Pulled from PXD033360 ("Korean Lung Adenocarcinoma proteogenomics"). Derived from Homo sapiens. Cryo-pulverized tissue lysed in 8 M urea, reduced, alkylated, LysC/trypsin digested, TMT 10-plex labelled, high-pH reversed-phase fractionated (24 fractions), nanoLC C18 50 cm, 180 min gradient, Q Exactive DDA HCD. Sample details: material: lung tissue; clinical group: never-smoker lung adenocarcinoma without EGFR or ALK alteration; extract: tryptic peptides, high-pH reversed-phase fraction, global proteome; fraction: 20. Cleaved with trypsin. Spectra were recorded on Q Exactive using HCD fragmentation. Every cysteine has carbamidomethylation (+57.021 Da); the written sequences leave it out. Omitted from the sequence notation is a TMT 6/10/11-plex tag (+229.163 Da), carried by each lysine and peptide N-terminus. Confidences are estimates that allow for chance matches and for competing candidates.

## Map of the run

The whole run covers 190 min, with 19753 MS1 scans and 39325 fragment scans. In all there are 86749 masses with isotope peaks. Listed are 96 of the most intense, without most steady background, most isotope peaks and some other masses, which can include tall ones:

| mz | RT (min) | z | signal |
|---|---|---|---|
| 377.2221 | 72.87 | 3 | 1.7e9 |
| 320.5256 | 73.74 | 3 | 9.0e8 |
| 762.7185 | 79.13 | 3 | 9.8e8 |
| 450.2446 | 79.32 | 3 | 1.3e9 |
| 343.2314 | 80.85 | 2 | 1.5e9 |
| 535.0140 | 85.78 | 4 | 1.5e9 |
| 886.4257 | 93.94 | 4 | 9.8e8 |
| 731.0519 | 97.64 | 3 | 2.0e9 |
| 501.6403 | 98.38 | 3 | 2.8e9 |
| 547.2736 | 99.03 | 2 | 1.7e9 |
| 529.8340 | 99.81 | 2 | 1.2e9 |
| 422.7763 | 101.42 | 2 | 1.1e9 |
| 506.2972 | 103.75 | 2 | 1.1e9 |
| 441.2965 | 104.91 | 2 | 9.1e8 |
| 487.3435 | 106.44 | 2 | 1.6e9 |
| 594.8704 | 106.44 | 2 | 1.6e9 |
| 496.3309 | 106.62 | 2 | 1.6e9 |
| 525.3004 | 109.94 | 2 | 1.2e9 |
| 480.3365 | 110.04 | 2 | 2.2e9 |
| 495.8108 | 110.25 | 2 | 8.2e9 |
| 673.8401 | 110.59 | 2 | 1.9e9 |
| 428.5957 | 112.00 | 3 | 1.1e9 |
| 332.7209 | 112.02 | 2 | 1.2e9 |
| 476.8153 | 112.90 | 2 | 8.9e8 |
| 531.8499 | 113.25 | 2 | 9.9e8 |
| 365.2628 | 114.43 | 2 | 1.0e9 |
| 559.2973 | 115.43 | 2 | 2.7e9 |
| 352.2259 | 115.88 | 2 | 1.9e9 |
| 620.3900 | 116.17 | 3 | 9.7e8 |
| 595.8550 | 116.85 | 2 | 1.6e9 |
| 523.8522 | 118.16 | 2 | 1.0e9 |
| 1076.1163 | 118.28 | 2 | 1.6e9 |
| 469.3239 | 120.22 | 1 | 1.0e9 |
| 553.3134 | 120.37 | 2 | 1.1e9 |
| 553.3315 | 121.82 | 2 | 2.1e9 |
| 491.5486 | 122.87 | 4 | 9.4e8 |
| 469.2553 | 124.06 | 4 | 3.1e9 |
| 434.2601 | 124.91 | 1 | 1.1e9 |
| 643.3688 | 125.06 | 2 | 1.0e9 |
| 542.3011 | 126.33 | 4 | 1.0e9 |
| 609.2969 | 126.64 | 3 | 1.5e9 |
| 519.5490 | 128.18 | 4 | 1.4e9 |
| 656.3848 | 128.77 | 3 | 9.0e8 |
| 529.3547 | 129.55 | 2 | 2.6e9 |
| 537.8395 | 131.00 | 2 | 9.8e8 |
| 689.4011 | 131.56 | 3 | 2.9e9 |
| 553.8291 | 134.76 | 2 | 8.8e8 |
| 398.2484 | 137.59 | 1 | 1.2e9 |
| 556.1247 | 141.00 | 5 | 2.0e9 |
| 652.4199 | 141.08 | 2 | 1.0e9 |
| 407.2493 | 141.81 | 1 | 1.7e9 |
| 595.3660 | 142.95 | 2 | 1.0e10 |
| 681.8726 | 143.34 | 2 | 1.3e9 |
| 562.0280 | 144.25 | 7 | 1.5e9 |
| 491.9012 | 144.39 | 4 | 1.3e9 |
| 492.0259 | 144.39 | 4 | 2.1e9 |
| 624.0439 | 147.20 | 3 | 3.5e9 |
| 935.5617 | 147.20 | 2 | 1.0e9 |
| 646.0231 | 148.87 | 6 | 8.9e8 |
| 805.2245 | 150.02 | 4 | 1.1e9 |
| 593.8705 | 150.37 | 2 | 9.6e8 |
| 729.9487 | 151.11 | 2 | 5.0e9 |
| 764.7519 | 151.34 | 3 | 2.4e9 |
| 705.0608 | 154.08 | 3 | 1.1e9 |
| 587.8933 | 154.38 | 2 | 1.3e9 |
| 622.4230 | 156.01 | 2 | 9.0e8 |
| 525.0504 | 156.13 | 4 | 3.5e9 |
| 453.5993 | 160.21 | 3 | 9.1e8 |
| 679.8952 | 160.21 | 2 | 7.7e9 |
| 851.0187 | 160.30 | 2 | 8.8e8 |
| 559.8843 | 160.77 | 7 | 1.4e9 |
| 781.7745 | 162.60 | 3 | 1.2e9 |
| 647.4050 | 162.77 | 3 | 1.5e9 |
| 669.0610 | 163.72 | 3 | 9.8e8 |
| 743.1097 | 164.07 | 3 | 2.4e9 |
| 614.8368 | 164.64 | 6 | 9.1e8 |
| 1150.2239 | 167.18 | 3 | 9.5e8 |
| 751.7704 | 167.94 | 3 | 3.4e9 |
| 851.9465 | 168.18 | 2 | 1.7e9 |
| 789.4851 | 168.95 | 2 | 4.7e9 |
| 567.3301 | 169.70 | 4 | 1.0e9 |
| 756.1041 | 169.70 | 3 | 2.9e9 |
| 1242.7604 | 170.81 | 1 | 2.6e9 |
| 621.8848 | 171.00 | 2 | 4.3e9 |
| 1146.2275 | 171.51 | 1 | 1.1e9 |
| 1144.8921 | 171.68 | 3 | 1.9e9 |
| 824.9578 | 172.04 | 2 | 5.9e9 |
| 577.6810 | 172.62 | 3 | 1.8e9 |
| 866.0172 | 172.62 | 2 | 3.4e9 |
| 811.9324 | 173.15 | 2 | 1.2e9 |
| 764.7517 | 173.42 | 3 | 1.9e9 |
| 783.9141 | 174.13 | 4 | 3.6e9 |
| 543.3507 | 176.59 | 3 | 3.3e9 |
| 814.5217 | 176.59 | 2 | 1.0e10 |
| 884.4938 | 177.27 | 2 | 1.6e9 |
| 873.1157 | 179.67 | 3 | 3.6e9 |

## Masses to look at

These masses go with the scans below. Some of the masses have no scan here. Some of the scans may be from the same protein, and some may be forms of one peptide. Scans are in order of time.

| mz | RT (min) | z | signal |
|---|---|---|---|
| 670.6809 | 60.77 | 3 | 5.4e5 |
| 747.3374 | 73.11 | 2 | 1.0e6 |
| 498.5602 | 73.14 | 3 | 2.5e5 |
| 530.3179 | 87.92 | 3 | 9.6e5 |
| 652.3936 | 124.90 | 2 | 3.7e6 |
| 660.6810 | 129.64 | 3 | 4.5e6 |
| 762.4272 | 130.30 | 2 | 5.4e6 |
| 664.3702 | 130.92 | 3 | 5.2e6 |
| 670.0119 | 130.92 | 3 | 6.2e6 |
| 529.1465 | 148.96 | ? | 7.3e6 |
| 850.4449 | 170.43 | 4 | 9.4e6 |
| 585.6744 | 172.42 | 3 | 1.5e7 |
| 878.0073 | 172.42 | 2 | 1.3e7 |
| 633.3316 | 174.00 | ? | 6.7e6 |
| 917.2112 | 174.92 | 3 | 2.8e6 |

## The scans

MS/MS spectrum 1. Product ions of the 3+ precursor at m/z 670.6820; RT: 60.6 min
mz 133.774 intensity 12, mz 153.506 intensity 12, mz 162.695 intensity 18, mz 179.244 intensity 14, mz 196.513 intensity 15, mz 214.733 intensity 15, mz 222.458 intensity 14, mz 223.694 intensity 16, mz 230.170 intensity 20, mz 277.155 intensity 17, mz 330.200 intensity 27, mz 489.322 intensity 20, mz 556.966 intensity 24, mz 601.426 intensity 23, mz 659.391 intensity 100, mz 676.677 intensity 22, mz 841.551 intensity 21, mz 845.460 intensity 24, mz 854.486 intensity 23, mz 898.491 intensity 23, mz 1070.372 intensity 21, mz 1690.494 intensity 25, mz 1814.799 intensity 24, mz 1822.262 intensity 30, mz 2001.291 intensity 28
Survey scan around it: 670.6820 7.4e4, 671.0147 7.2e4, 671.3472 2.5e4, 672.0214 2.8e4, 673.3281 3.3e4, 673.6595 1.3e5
Interpretation: no confident match

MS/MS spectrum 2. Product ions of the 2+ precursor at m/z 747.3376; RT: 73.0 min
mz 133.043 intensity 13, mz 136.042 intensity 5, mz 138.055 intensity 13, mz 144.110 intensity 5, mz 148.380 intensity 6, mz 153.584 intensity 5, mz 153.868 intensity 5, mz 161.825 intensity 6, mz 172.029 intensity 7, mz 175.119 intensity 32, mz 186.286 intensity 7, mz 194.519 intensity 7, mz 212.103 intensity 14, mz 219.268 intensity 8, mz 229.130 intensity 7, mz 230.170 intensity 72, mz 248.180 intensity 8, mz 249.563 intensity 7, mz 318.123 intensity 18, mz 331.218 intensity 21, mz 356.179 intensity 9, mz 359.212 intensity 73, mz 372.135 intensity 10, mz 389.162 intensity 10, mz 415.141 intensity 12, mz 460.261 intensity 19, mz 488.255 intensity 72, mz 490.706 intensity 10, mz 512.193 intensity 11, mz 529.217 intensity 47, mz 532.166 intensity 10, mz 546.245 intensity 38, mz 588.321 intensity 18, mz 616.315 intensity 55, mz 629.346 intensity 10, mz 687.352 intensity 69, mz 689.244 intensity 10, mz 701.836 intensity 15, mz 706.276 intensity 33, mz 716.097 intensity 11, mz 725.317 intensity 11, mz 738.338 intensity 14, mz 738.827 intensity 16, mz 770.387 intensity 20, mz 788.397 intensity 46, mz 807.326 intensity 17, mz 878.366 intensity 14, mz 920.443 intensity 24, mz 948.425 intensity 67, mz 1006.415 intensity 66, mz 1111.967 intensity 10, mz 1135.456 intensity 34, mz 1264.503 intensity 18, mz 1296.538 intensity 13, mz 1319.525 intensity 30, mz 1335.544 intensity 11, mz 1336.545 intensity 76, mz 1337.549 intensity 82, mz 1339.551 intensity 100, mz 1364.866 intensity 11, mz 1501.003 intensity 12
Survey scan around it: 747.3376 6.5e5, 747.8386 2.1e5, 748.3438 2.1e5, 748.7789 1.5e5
Interpretation: EEQATCPNCR - near certain
Source protein: Zinc finger TRAF-type-containing protein 1 (ZFTRAF1, P0DTL6)
Annotated peaks: 359.212 -> b1+; 230.170 -> whole tag; 488.255 -> b2+; 687.352 -> b4+; 948.425 -> b6+; 1006.415 -> y8+; 616.315 -> b3+; 529.217 -> y4-NH3+; 788.397 -> b5+; 546.245 -> y4+; 1135.456 -> y9+; 706.276 -> y5+; 175.119 -> y1+; 331.218 -> a1+; 770.387 -> b5-H2O+; 460.261 -> a2+; 318.123 -> y2-NH3+; 588.321 -> a3+; 807.326 -> y6+; 738.827 -> precursor-NH3++; 738.338 -> precursor-H2O++; 878.366 -> y7+; 212.103 -> internal PN; 133.043 -> C(cam) immonium; 689.244 -> y5-NH3+; 372.135 -> internal CPN; 532.166 -> internal CPNC

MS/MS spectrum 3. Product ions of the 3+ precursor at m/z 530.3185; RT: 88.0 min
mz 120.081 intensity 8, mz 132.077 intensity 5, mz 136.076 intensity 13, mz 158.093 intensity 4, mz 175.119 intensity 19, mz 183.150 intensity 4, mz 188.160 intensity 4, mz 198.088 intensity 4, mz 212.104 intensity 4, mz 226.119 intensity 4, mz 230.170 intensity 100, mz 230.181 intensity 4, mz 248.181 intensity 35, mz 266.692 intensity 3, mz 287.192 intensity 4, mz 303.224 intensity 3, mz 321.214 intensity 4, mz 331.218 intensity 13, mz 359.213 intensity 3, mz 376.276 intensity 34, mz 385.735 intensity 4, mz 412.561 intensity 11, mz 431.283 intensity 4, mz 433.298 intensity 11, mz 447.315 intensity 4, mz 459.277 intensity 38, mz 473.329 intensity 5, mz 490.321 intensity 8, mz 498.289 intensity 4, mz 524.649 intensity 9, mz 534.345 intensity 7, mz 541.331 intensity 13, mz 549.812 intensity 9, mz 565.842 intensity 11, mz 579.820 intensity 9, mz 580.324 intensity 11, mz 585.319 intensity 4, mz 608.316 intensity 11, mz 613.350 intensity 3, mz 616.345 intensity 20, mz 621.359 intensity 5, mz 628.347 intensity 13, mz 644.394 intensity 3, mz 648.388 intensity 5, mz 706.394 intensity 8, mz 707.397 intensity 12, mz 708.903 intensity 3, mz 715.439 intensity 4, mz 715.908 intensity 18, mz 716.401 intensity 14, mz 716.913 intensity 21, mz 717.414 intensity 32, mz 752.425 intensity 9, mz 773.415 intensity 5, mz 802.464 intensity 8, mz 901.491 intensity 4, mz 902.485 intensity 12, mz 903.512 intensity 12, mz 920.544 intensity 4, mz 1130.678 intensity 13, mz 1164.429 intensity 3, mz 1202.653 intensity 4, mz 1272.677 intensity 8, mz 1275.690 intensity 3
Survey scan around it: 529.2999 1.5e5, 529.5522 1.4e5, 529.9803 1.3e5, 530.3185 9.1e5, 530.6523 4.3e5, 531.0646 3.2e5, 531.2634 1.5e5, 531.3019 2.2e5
Interpretation: TQPITSAERK - near certain
Source protein: Supervillin (SVIL, O95425)
Annotated peaks: 230.170 -> whole tag; 459.277 -> b2+; 376.276 -> y1+; 1130.678 -> y8+; 331.218 -> b1+; 903.512 -> y6-NH3+; 565.842 -> y8++; 524.649 -> precursor-NH3+++; 802.464 -> y5-NH3+; 621.359 -> y9-NH3++; 920.544 -> y6+; 431.283 -> a2+; 266.692 -> y2++; 303.224 -> a1+; 644.394 -> y3-NH3+

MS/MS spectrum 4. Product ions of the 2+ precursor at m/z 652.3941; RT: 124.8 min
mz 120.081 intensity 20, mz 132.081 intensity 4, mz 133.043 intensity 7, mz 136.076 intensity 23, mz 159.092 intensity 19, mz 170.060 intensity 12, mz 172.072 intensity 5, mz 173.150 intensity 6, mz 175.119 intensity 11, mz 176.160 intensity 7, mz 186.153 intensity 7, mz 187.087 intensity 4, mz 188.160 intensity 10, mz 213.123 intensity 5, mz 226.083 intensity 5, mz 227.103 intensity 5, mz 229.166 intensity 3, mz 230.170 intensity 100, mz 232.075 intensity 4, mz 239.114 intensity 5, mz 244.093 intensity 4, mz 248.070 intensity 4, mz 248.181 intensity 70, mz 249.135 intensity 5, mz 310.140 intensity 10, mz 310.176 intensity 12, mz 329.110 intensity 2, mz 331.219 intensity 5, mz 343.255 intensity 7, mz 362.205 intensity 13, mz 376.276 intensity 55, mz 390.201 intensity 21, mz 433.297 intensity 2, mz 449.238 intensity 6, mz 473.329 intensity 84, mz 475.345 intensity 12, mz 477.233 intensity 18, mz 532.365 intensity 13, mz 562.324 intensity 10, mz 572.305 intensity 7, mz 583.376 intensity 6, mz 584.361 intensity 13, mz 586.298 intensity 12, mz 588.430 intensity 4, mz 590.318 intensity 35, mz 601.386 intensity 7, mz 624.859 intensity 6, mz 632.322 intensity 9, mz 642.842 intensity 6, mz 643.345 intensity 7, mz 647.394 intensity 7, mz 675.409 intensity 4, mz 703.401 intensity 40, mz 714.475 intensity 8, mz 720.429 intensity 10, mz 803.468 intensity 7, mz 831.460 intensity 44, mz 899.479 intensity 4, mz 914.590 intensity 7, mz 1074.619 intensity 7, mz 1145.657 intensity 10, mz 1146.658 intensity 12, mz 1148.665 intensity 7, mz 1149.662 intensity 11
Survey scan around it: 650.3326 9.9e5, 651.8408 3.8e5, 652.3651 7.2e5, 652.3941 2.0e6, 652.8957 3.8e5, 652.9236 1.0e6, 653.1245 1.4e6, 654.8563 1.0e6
Interpretation: CSLLQPK - near certain
Source protein: Supervillin (SVIL, O95425)
Annotated peaks: 230.170 -> whole tag; 473.329 -> y2+; 376.276 -> y1+; 831.460 -> b5+; 703.401 -> b4+; 590.318 -> b3+; 390.201 -> b1+; 477.233 -> b2+; 584.361 -> y3-NH3+; 362.205 -> a1+; 562.324 -> a3+; 714.475 -> y4+; 803.468 -> a5+; 572.305 -> b3-H2O+; 914.590 -> y6+; 601.386 -> y3+; 133.043 -> C(cam) immonium; 583.376 -> y3-H2O+; 449.238 -> a2+; 675.409 -> a4+

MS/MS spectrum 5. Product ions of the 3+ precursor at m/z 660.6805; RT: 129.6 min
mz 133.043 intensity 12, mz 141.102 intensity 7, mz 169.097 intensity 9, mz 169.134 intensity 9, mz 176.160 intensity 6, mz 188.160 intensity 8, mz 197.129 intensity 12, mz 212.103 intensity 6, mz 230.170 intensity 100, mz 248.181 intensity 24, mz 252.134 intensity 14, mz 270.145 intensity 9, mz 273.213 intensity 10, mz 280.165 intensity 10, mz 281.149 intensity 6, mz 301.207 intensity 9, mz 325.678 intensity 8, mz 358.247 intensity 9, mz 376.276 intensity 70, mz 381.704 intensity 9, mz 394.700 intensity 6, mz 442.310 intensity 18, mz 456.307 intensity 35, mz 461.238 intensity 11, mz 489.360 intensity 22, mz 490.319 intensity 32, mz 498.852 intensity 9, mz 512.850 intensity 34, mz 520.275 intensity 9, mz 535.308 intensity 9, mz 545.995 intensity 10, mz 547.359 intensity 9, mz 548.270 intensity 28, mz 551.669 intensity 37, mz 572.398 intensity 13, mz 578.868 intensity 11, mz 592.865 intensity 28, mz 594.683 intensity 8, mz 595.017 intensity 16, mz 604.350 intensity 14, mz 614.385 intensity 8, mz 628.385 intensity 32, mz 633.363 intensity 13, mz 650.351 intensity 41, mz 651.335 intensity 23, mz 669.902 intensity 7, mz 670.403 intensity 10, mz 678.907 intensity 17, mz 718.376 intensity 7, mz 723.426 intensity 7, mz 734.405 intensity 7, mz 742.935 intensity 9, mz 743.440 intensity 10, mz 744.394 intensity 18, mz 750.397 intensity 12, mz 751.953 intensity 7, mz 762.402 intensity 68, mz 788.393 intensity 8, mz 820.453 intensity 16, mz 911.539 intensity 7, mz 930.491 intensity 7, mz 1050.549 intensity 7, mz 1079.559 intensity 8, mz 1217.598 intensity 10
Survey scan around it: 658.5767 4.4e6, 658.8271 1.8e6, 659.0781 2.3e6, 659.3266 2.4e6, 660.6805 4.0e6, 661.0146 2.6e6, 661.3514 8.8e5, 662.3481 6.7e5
Interpretation: GTFSQLSELHCDK - very likely
Source protein: Hemoglobin subunit delta (HBD, P02042) (or a close relative)
Annotated peaks: 230.170 -> whole tag; 376.276 -> y1+; 651.335 -> y3+; 133.043 -> C(cam) immonium; 750.397 -> b5+; 535.308 -> b3+; 788.393 -> y4+; 1079.559 -> b8+; 394.700 -> y4++

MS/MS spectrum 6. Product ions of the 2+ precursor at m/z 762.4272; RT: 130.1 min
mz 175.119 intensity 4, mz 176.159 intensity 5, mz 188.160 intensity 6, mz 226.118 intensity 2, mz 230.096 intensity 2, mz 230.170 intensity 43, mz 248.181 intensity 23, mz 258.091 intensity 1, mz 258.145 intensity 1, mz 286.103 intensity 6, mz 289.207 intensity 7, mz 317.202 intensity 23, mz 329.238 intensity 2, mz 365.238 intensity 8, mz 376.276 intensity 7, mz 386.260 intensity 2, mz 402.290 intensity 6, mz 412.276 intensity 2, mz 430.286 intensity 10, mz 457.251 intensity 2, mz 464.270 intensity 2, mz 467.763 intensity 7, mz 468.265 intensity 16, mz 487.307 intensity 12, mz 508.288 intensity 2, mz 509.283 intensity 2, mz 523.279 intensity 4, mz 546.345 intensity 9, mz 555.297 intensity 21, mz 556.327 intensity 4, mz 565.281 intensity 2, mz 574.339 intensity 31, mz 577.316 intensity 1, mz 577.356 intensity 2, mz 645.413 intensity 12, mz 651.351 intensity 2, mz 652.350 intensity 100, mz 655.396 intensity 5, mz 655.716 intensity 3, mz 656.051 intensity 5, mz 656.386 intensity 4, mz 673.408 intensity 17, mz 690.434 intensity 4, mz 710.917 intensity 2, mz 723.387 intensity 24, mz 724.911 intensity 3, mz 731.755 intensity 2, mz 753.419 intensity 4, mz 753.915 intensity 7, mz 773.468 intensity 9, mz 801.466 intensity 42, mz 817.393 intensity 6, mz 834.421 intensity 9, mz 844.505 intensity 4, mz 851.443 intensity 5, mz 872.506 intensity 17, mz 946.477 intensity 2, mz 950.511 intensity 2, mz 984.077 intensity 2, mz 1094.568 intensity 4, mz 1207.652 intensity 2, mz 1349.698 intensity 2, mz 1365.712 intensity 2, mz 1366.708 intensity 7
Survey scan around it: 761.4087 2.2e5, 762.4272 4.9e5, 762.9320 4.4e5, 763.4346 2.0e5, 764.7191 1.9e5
Interpretation: unknown

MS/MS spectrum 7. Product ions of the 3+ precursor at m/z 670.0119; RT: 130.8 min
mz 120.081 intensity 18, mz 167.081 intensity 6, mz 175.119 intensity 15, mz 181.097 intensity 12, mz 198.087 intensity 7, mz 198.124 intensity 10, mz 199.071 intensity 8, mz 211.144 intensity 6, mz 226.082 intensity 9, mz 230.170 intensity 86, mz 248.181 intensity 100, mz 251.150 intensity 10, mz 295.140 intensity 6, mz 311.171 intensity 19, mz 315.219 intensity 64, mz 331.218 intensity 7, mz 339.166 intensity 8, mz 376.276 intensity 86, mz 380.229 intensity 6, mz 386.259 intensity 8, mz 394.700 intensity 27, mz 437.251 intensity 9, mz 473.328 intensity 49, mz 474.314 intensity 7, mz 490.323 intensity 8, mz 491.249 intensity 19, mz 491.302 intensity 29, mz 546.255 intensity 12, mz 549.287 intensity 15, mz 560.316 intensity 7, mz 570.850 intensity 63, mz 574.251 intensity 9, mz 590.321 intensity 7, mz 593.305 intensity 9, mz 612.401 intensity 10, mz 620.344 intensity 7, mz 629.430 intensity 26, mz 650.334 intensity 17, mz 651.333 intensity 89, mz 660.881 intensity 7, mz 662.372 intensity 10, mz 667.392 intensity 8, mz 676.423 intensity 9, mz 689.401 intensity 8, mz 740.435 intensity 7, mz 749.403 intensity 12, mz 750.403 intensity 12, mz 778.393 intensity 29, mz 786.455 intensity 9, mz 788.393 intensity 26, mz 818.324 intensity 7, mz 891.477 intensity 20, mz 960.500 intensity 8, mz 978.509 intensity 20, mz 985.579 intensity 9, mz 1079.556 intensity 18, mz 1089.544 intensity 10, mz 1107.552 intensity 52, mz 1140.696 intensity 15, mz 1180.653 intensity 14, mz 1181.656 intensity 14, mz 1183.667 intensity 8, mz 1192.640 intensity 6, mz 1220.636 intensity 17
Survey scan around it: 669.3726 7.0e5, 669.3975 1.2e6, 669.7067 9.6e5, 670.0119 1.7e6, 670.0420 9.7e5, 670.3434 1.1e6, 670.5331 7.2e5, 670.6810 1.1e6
Interpretation: GT[Formyl]FSQLSELHCDK - toss-up / GTFS[Formyl]QLSELHCDK - toss-up
Source protein: Hemoglobin subunit delta (HBD, P02042) (or a close relative)
Annotated peaks (best match): 651.333 -> y3+; 376.276 -> y1+; 230.170 -> whole tag; 1107.552 -> b8+; 778.393 -> b5+; 491.302 -> y2+; 394.700 -> y4++; 788.393 -> y4+; 978.509 -> b7+; 891.477 -> b6+; 120.081 -> F immonium; 1079.556 -> a8+; 1220.636 -> b9+; 650.334 -> b4+; 750.403 -> a5+; 1089.544 -> b8-H2O+; 960.500 -> b7-H2O+; 1192.640 -> a9+

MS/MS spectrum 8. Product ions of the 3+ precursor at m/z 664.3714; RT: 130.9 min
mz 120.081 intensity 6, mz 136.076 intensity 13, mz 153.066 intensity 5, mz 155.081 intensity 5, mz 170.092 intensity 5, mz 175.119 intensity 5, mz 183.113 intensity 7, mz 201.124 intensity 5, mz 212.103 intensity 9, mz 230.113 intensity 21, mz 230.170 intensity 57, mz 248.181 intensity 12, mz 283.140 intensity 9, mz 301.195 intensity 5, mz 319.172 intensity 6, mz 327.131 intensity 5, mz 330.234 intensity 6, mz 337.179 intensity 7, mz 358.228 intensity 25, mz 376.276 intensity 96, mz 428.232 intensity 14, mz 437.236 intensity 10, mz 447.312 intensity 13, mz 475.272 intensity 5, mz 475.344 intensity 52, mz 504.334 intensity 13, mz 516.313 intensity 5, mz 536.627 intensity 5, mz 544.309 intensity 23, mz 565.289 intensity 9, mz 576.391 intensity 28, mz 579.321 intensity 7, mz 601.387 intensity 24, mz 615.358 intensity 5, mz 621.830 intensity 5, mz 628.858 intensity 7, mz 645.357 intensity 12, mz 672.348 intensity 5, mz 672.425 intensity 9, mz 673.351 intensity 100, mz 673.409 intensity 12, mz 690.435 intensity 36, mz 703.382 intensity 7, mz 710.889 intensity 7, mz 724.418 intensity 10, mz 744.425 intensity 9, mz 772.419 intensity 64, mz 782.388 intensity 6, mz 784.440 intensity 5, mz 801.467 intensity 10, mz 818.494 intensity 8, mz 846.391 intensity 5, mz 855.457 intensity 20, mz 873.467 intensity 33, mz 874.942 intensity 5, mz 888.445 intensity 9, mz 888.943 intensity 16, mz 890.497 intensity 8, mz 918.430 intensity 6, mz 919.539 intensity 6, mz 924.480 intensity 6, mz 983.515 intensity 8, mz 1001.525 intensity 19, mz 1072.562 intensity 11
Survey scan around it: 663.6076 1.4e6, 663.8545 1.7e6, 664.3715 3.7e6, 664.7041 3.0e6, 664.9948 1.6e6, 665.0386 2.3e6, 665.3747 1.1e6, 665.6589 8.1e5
Interpretation: QWEVTQATQNTVK - near certain
Source protein: FYVE and coiled-coil domain-containing protein 1 (FYCO1, Q9BQS8)
Annotated peaks: 673.351 -> b3+; 376.276 -> y1+; 772.419 -> b4+; 230.170 -> whole tag; 475.344 -> y2+; 690.435 -> y4+; 873.467 -> b5+; 576.391 -> y3+; 358.228 -> b1+; 544.309 -> b2+; 230.113 -> internal TQ; 855.457 -> b5-H2O+; 1001.525 -> b6+; 673.409 -> y4-NH3+; 645.357 -> a3+; 1072.562 -> b7+; 801.467 -> y5-NH3+; 744.425 -> a4+; 212.103 -> internal TQ-H2O; 672.425 -> y4-H2O+; 818.494 -> y5+; 983.515 -> b6-H2O+; 183.113 -> internal VT-H2O; 330.234 -> a1+; 919.539 -> y6+; 201.124 -> internal VT; 516.313 -> a2+

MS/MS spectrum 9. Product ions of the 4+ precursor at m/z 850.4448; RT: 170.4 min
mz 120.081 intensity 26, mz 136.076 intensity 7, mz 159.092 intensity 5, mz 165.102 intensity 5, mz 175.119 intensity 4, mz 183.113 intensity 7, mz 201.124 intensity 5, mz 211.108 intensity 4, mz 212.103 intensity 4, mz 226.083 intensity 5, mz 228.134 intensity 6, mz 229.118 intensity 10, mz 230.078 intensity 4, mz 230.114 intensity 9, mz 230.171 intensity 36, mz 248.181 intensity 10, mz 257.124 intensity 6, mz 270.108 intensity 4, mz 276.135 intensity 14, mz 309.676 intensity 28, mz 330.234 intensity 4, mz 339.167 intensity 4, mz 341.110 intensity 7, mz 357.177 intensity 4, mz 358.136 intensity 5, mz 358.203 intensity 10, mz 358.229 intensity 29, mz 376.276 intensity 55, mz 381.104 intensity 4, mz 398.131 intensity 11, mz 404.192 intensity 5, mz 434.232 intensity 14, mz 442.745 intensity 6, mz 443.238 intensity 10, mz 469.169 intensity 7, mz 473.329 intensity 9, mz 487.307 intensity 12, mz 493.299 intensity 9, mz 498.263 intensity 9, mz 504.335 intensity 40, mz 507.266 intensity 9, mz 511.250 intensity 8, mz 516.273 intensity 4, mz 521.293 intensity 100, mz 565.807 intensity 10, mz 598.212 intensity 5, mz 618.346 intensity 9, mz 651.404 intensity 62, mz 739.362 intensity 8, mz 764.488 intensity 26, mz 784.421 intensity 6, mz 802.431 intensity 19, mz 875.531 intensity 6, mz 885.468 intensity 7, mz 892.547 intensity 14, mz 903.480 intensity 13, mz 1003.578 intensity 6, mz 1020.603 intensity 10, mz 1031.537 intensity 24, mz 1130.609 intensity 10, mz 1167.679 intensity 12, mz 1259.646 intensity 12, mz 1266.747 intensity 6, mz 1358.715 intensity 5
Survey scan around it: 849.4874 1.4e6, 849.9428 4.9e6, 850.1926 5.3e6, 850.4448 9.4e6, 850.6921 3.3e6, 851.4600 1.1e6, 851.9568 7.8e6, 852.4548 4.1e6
Interpretation: QYPPSTQVEVQNDGAESAVFQQLFQK as its M+2 isotope - very likely
Source protein: Villin-1 (VIL1, P09327)
Annotated peaks: 521.293 -> b2+; 651.404 -> y3+; 376.276 -> y1+; 504.335 -> y2+; 230.171 -> whole tag; 358.229 -> b1+; 120.081 -> F immonium; 764.488 -> y4+; 1031.537 -> b7+; 802.431 -> b5+; 276.135 -> internal FQ; 892.547 -> y5+; 903.480 -> b6+; 487.307 -> y2-NH3+; 1259.646 -> b9+; 1167.679 -> y7+; 1130.609 -> b8+; 1020.603 -> y6+; 229.118 -> internal VE; 493.299 -> a2+; 618.346 -> b3+; 230.114 -> internal TQ; 511.250 -> internal PPSTQ; 885.468 -> b6-H2O+; 136.076 -> Y immonium; 784.421 -> b5-H2O+; 1266.747 -> y8+; 228.134 -> internal QV; 257.124 -> internal QQ; 1003.578 -> y6-NH3+; 404.192 -> internal FQQ; 201.124 -> internal VE-CO; 358.136 -> internal QND; 1358.715 -> b10+; 211.108 -> internal VE-H2O; 339.167 -> internal QVE-H2O; 212.103 -> internal TQ-H2O; 230.078 -> internal ND; 357.177 -> internal QVE; 330.234 -> a1+

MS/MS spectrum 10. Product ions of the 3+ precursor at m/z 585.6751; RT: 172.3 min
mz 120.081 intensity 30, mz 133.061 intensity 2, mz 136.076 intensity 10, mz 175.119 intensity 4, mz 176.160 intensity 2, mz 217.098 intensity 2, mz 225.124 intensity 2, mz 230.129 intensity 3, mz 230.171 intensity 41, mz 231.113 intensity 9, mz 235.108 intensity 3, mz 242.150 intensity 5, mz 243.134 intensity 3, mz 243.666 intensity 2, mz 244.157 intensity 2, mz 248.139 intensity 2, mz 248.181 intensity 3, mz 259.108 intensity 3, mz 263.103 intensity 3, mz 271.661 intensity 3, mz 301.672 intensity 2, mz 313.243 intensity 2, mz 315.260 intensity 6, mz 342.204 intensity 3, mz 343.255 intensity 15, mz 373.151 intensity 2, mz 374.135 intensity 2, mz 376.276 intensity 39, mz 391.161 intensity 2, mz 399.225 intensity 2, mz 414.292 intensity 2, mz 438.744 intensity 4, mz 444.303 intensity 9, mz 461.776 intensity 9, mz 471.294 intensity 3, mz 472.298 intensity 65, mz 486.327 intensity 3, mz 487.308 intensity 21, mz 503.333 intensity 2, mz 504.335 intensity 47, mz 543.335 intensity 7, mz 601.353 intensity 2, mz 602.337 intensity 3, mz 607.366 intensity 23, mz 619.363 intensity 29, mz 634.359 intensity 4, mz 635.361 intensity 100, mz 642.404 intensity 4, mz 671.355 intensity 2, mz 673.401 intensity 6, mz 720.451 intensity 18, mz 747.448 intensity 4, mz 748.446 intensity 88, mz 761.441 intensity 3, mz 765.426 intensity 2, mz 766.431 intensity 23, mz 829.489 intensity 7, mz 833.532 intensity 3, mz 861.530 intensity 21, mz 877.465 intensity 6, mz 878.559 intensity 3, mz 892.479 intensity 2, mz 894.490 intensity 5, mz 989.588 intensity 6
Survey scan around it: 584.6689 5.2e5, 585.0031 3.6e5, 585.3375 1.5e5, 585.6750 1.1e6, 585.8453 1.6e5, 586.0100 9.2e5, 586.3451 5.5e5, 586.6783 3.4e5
Interpretation: LEYLLQFDQK - near certain
Source protein: FYVE and coiled-coil domain-containing protein 1 (FYCO1, Q9BQS8)
Annotated peaks: 635.361 -> b3+; 748.446 -> b4+; 472.298 -> b2+; 504.335 -> y2+; 230.171 -> whole tag; 376.276 -> y1+; 120.081 -> F immonium; 619.363 -> y3+; 766.431 -> y4+; 607.366 -> a3+; 487.308 -> y2-NH3+; 861.530 -> b5+; 720.451 -> a4+; 343.255 -> b1+; 136.076 -> Y immonium; 444.303 -> a2+; 989.588 -> b6+; 877.465 -> y5-NH3+; 315.260 -> a1+; 242.150 -> internal LQ; 894.490 -> y5+; 438.744 -> y5-H2O++; 833.532 -> a5+; 486.327 -> y2-H2O+; 602.337 -> y3-NH3+; 263.103 -> internal FD; 235.108 -> internal FD-CO; 244.157 -> y2-NH3++; 601.353 -> y3-H2O+; 301.672 -> y3-NH3++; 391.161 -> internal QFD

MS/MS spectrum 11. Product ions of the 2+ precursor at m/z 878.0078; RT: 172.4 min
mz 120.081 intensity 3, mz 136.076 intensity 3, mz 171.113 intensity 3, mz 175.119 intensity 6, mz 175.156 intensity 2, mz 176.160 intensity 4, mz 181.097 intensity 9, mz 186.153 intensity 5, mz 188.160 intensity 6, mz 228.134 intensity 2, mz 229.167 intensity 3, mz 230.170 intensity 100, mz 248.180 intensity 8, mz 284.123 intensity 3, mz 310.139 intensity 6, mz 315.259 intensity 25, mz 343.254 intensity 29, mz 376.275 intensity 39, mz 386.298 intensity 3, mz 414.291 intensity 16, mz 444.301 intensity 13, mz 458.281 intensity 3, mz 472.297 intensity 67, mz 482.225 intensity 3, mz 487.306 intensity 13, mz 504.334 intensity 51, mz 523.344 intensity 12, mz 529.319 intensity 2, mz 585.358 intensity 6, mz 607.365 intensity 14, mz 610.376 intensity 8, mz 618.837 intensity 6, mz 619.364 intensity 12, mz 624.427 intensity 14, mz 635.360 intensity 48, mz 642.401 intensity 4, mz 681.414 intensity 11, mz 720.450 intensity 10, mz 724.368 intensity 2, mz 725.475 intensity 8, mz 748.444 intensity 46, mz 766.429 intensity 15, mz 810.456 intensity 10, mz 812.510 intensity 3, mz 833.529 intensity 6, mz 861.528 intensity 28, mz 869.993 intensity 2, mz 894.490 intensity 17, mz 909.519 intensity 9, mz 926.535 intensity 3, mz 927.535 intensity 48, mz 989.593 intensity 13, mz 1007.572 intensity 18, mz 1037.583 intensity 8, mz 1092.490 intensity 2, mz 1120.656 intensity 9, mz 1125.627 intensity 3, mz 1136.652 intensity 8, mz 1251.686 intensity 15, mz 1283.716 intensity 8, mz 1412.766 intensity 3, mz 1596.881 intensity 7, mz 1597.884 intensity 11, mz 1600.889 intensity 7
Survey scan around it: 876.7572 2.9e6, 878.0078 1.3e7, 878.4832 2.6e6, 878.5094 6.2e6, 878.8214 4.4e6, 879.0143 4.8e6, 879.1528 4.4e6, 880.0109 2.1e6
Same neutral mass as scan 10, in a different charge state and at about the same time. The peaks in common include scan 10's b4+, b5+, b6+, y1+, y2+, y3+, y4+ and y5+.
Interpretation: LEYLLQFDQK - near certain
Source protein: FYVE and coiled-coil domain-containing protein 1 (FYCO1, Q9BQS8)
Annotated peaks: 230.170 -> whole tag; 472.297 -> b2+; 504.334 -> y2+; 635.360 -> b3+; 748.444 -> b4+; 376.275 -> y1+; 343.254 -> b1+; 861.528 -> b5+; 315.259 -> a1+; 1007.572 -> y6+; 894.490 -> y5+; 1251.686 -> b8+; 766.429 -> y4+; 607.365 -> a3+; 444.301 -> a2+; 989.593 -> b6+; 487.306 -> y2-NH3+; 619.364 -> y3+; 720.450 -> a4+; 1120.656 -> y7+; 1136.652 -> b7+; 1283.716 -> y8+; 833.529 -> a5+; 120.081 -> F immonium; 1412.766 -> y9+; 136.076 -> Y immonium

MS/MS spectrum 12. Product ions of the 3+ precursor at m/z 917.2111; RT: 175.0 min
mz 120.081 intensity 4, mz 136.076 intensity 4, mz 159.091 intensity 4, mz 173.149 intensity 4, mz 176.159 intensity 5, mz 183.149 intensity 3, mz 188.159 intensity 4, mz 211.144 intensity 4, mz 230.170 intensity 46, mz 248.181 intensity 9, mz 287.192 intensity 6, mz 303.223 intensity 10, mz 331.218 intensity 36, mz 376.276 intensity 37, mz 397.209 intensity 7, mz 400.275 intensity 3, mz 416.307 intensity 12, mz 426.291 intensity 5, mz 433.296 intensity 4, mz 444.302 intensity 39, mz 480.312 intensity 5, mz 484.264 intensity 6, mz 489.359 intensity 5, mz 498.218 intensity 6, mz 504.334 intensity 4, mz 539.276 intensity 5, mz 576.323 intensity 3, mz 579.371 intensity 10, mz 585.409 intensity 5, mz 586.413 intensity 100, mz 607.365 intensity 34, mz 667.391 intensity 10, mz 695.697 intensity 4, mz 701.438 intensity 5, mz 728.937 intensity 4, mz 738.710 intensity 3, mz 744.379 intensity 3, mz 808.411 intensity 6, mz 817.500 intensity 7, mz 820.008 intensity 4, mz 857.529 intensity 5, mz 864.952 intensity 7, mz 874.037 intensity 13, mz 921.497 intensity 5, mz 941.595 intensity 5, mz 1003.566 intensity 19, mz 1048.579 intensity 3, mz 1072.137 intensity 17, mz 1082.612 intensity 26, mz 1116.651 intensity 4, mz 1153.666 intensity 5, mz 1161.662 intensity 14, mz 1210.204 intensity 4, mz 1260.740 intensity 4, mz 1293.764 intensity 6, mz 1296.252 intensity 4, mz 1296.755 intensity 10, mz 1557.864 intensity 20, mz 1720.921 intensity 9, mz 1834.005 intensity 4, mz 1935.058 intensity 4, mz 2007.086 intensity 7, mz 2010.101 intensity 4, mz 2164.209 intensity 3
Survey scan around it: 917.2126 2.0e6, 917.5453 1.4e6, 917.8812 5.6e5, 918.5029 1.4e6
Interpretation: TIYPLADLLARPLPEGVDPLK - near certain
Source protein: Supervillin (SVIL, O95425)
Annotated peaks: 586.413 -> y3+; 230.170 -> whole tag; 444.302 -> b2+; 376.276 -> y1+; 331.218 -> b1+; 607.365 -> b3+; 1082.612 -> b18++; 1003.566 -> b7+; 1072.137 -> y18++; 874.037 -> y14++; 416.307 -> a2+; 303.223 -> a1+; 579.371 -> a3+; 397.209 -> internal PLAD; 817.500 -> b5+; 1293.764 -> y10+; 498.218 -> internal PEGVD; 857.529 -> y6+; 426.291 -> b2-H2O+; 1153.666 -> y19++; 489.359 -> y2+; 701.438 -> y4+; 728.937 -> b11++; 136.076 -> Y immonium; 211.144 -> internal PL; 1116.651 -> b8+; 1210.204 -> y20++; 183.149 -> internal PL-CO; 2164.209 -> b18+

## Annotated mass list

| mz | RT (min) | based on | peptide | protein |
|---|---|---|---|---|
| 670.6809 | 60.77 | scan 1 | unlabelled | - |
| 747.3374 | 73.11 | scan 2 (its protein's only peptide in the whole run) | EEQATCPNCR | ZFTRAF1 (rests on one peptide) |
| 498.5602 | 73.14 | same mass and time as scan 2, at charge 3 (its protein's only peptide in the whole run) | EEQATCPNCR | ZFTRAF1 (rests on one peptide) |
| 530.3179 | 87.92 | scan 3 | TQPITSAERK | SVIL |
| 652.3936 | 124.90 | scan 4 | CSLLQPK | SVIL |
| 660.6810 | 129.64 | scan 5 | GTFSQLSELHCDK | HBD (or a close relative) |
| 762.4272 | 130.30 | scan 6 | unlabelled | - |
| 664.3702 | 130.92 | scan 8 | QWEVTQATQNTVK | FYCO1 |
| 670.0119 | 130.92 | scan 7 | GT[Formyl]FSQLSELHCDK (site uncertain) | HBD (or a close relative) |
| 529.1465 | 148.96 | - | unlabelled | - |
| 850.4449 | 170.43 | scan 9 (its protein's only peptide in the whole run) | QYPPSTQVEVQNDGAESAVFQQLFQK as its M+2 isotope | VIL1 (rests on one peptide) |
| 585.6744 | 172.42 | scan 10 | LEYLLQFDQK | FYCO1 |
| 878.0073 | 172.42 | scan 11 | LEYLLQFDQK | FYCO1 |
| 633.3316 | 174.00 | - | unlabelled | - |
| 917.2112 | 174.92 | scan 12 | TIYPLADLLARPLPEGVDPLK | SVIL |

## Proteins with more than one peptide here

- Scans 3, 4 and 12: 3 peptides of Supervillin (SVIL, O95425). These scans cover residues 657-666, 1586-1592 and 2155-2175 of its 2214 residues.
- Scans 8, 10 and 11: 2 peptides of FYVE and coiled-coil domain-containing protein 1 (FYCO1, Q9BQS8). These scans cover residues 49-58 and 301-313 of its 1478 residues.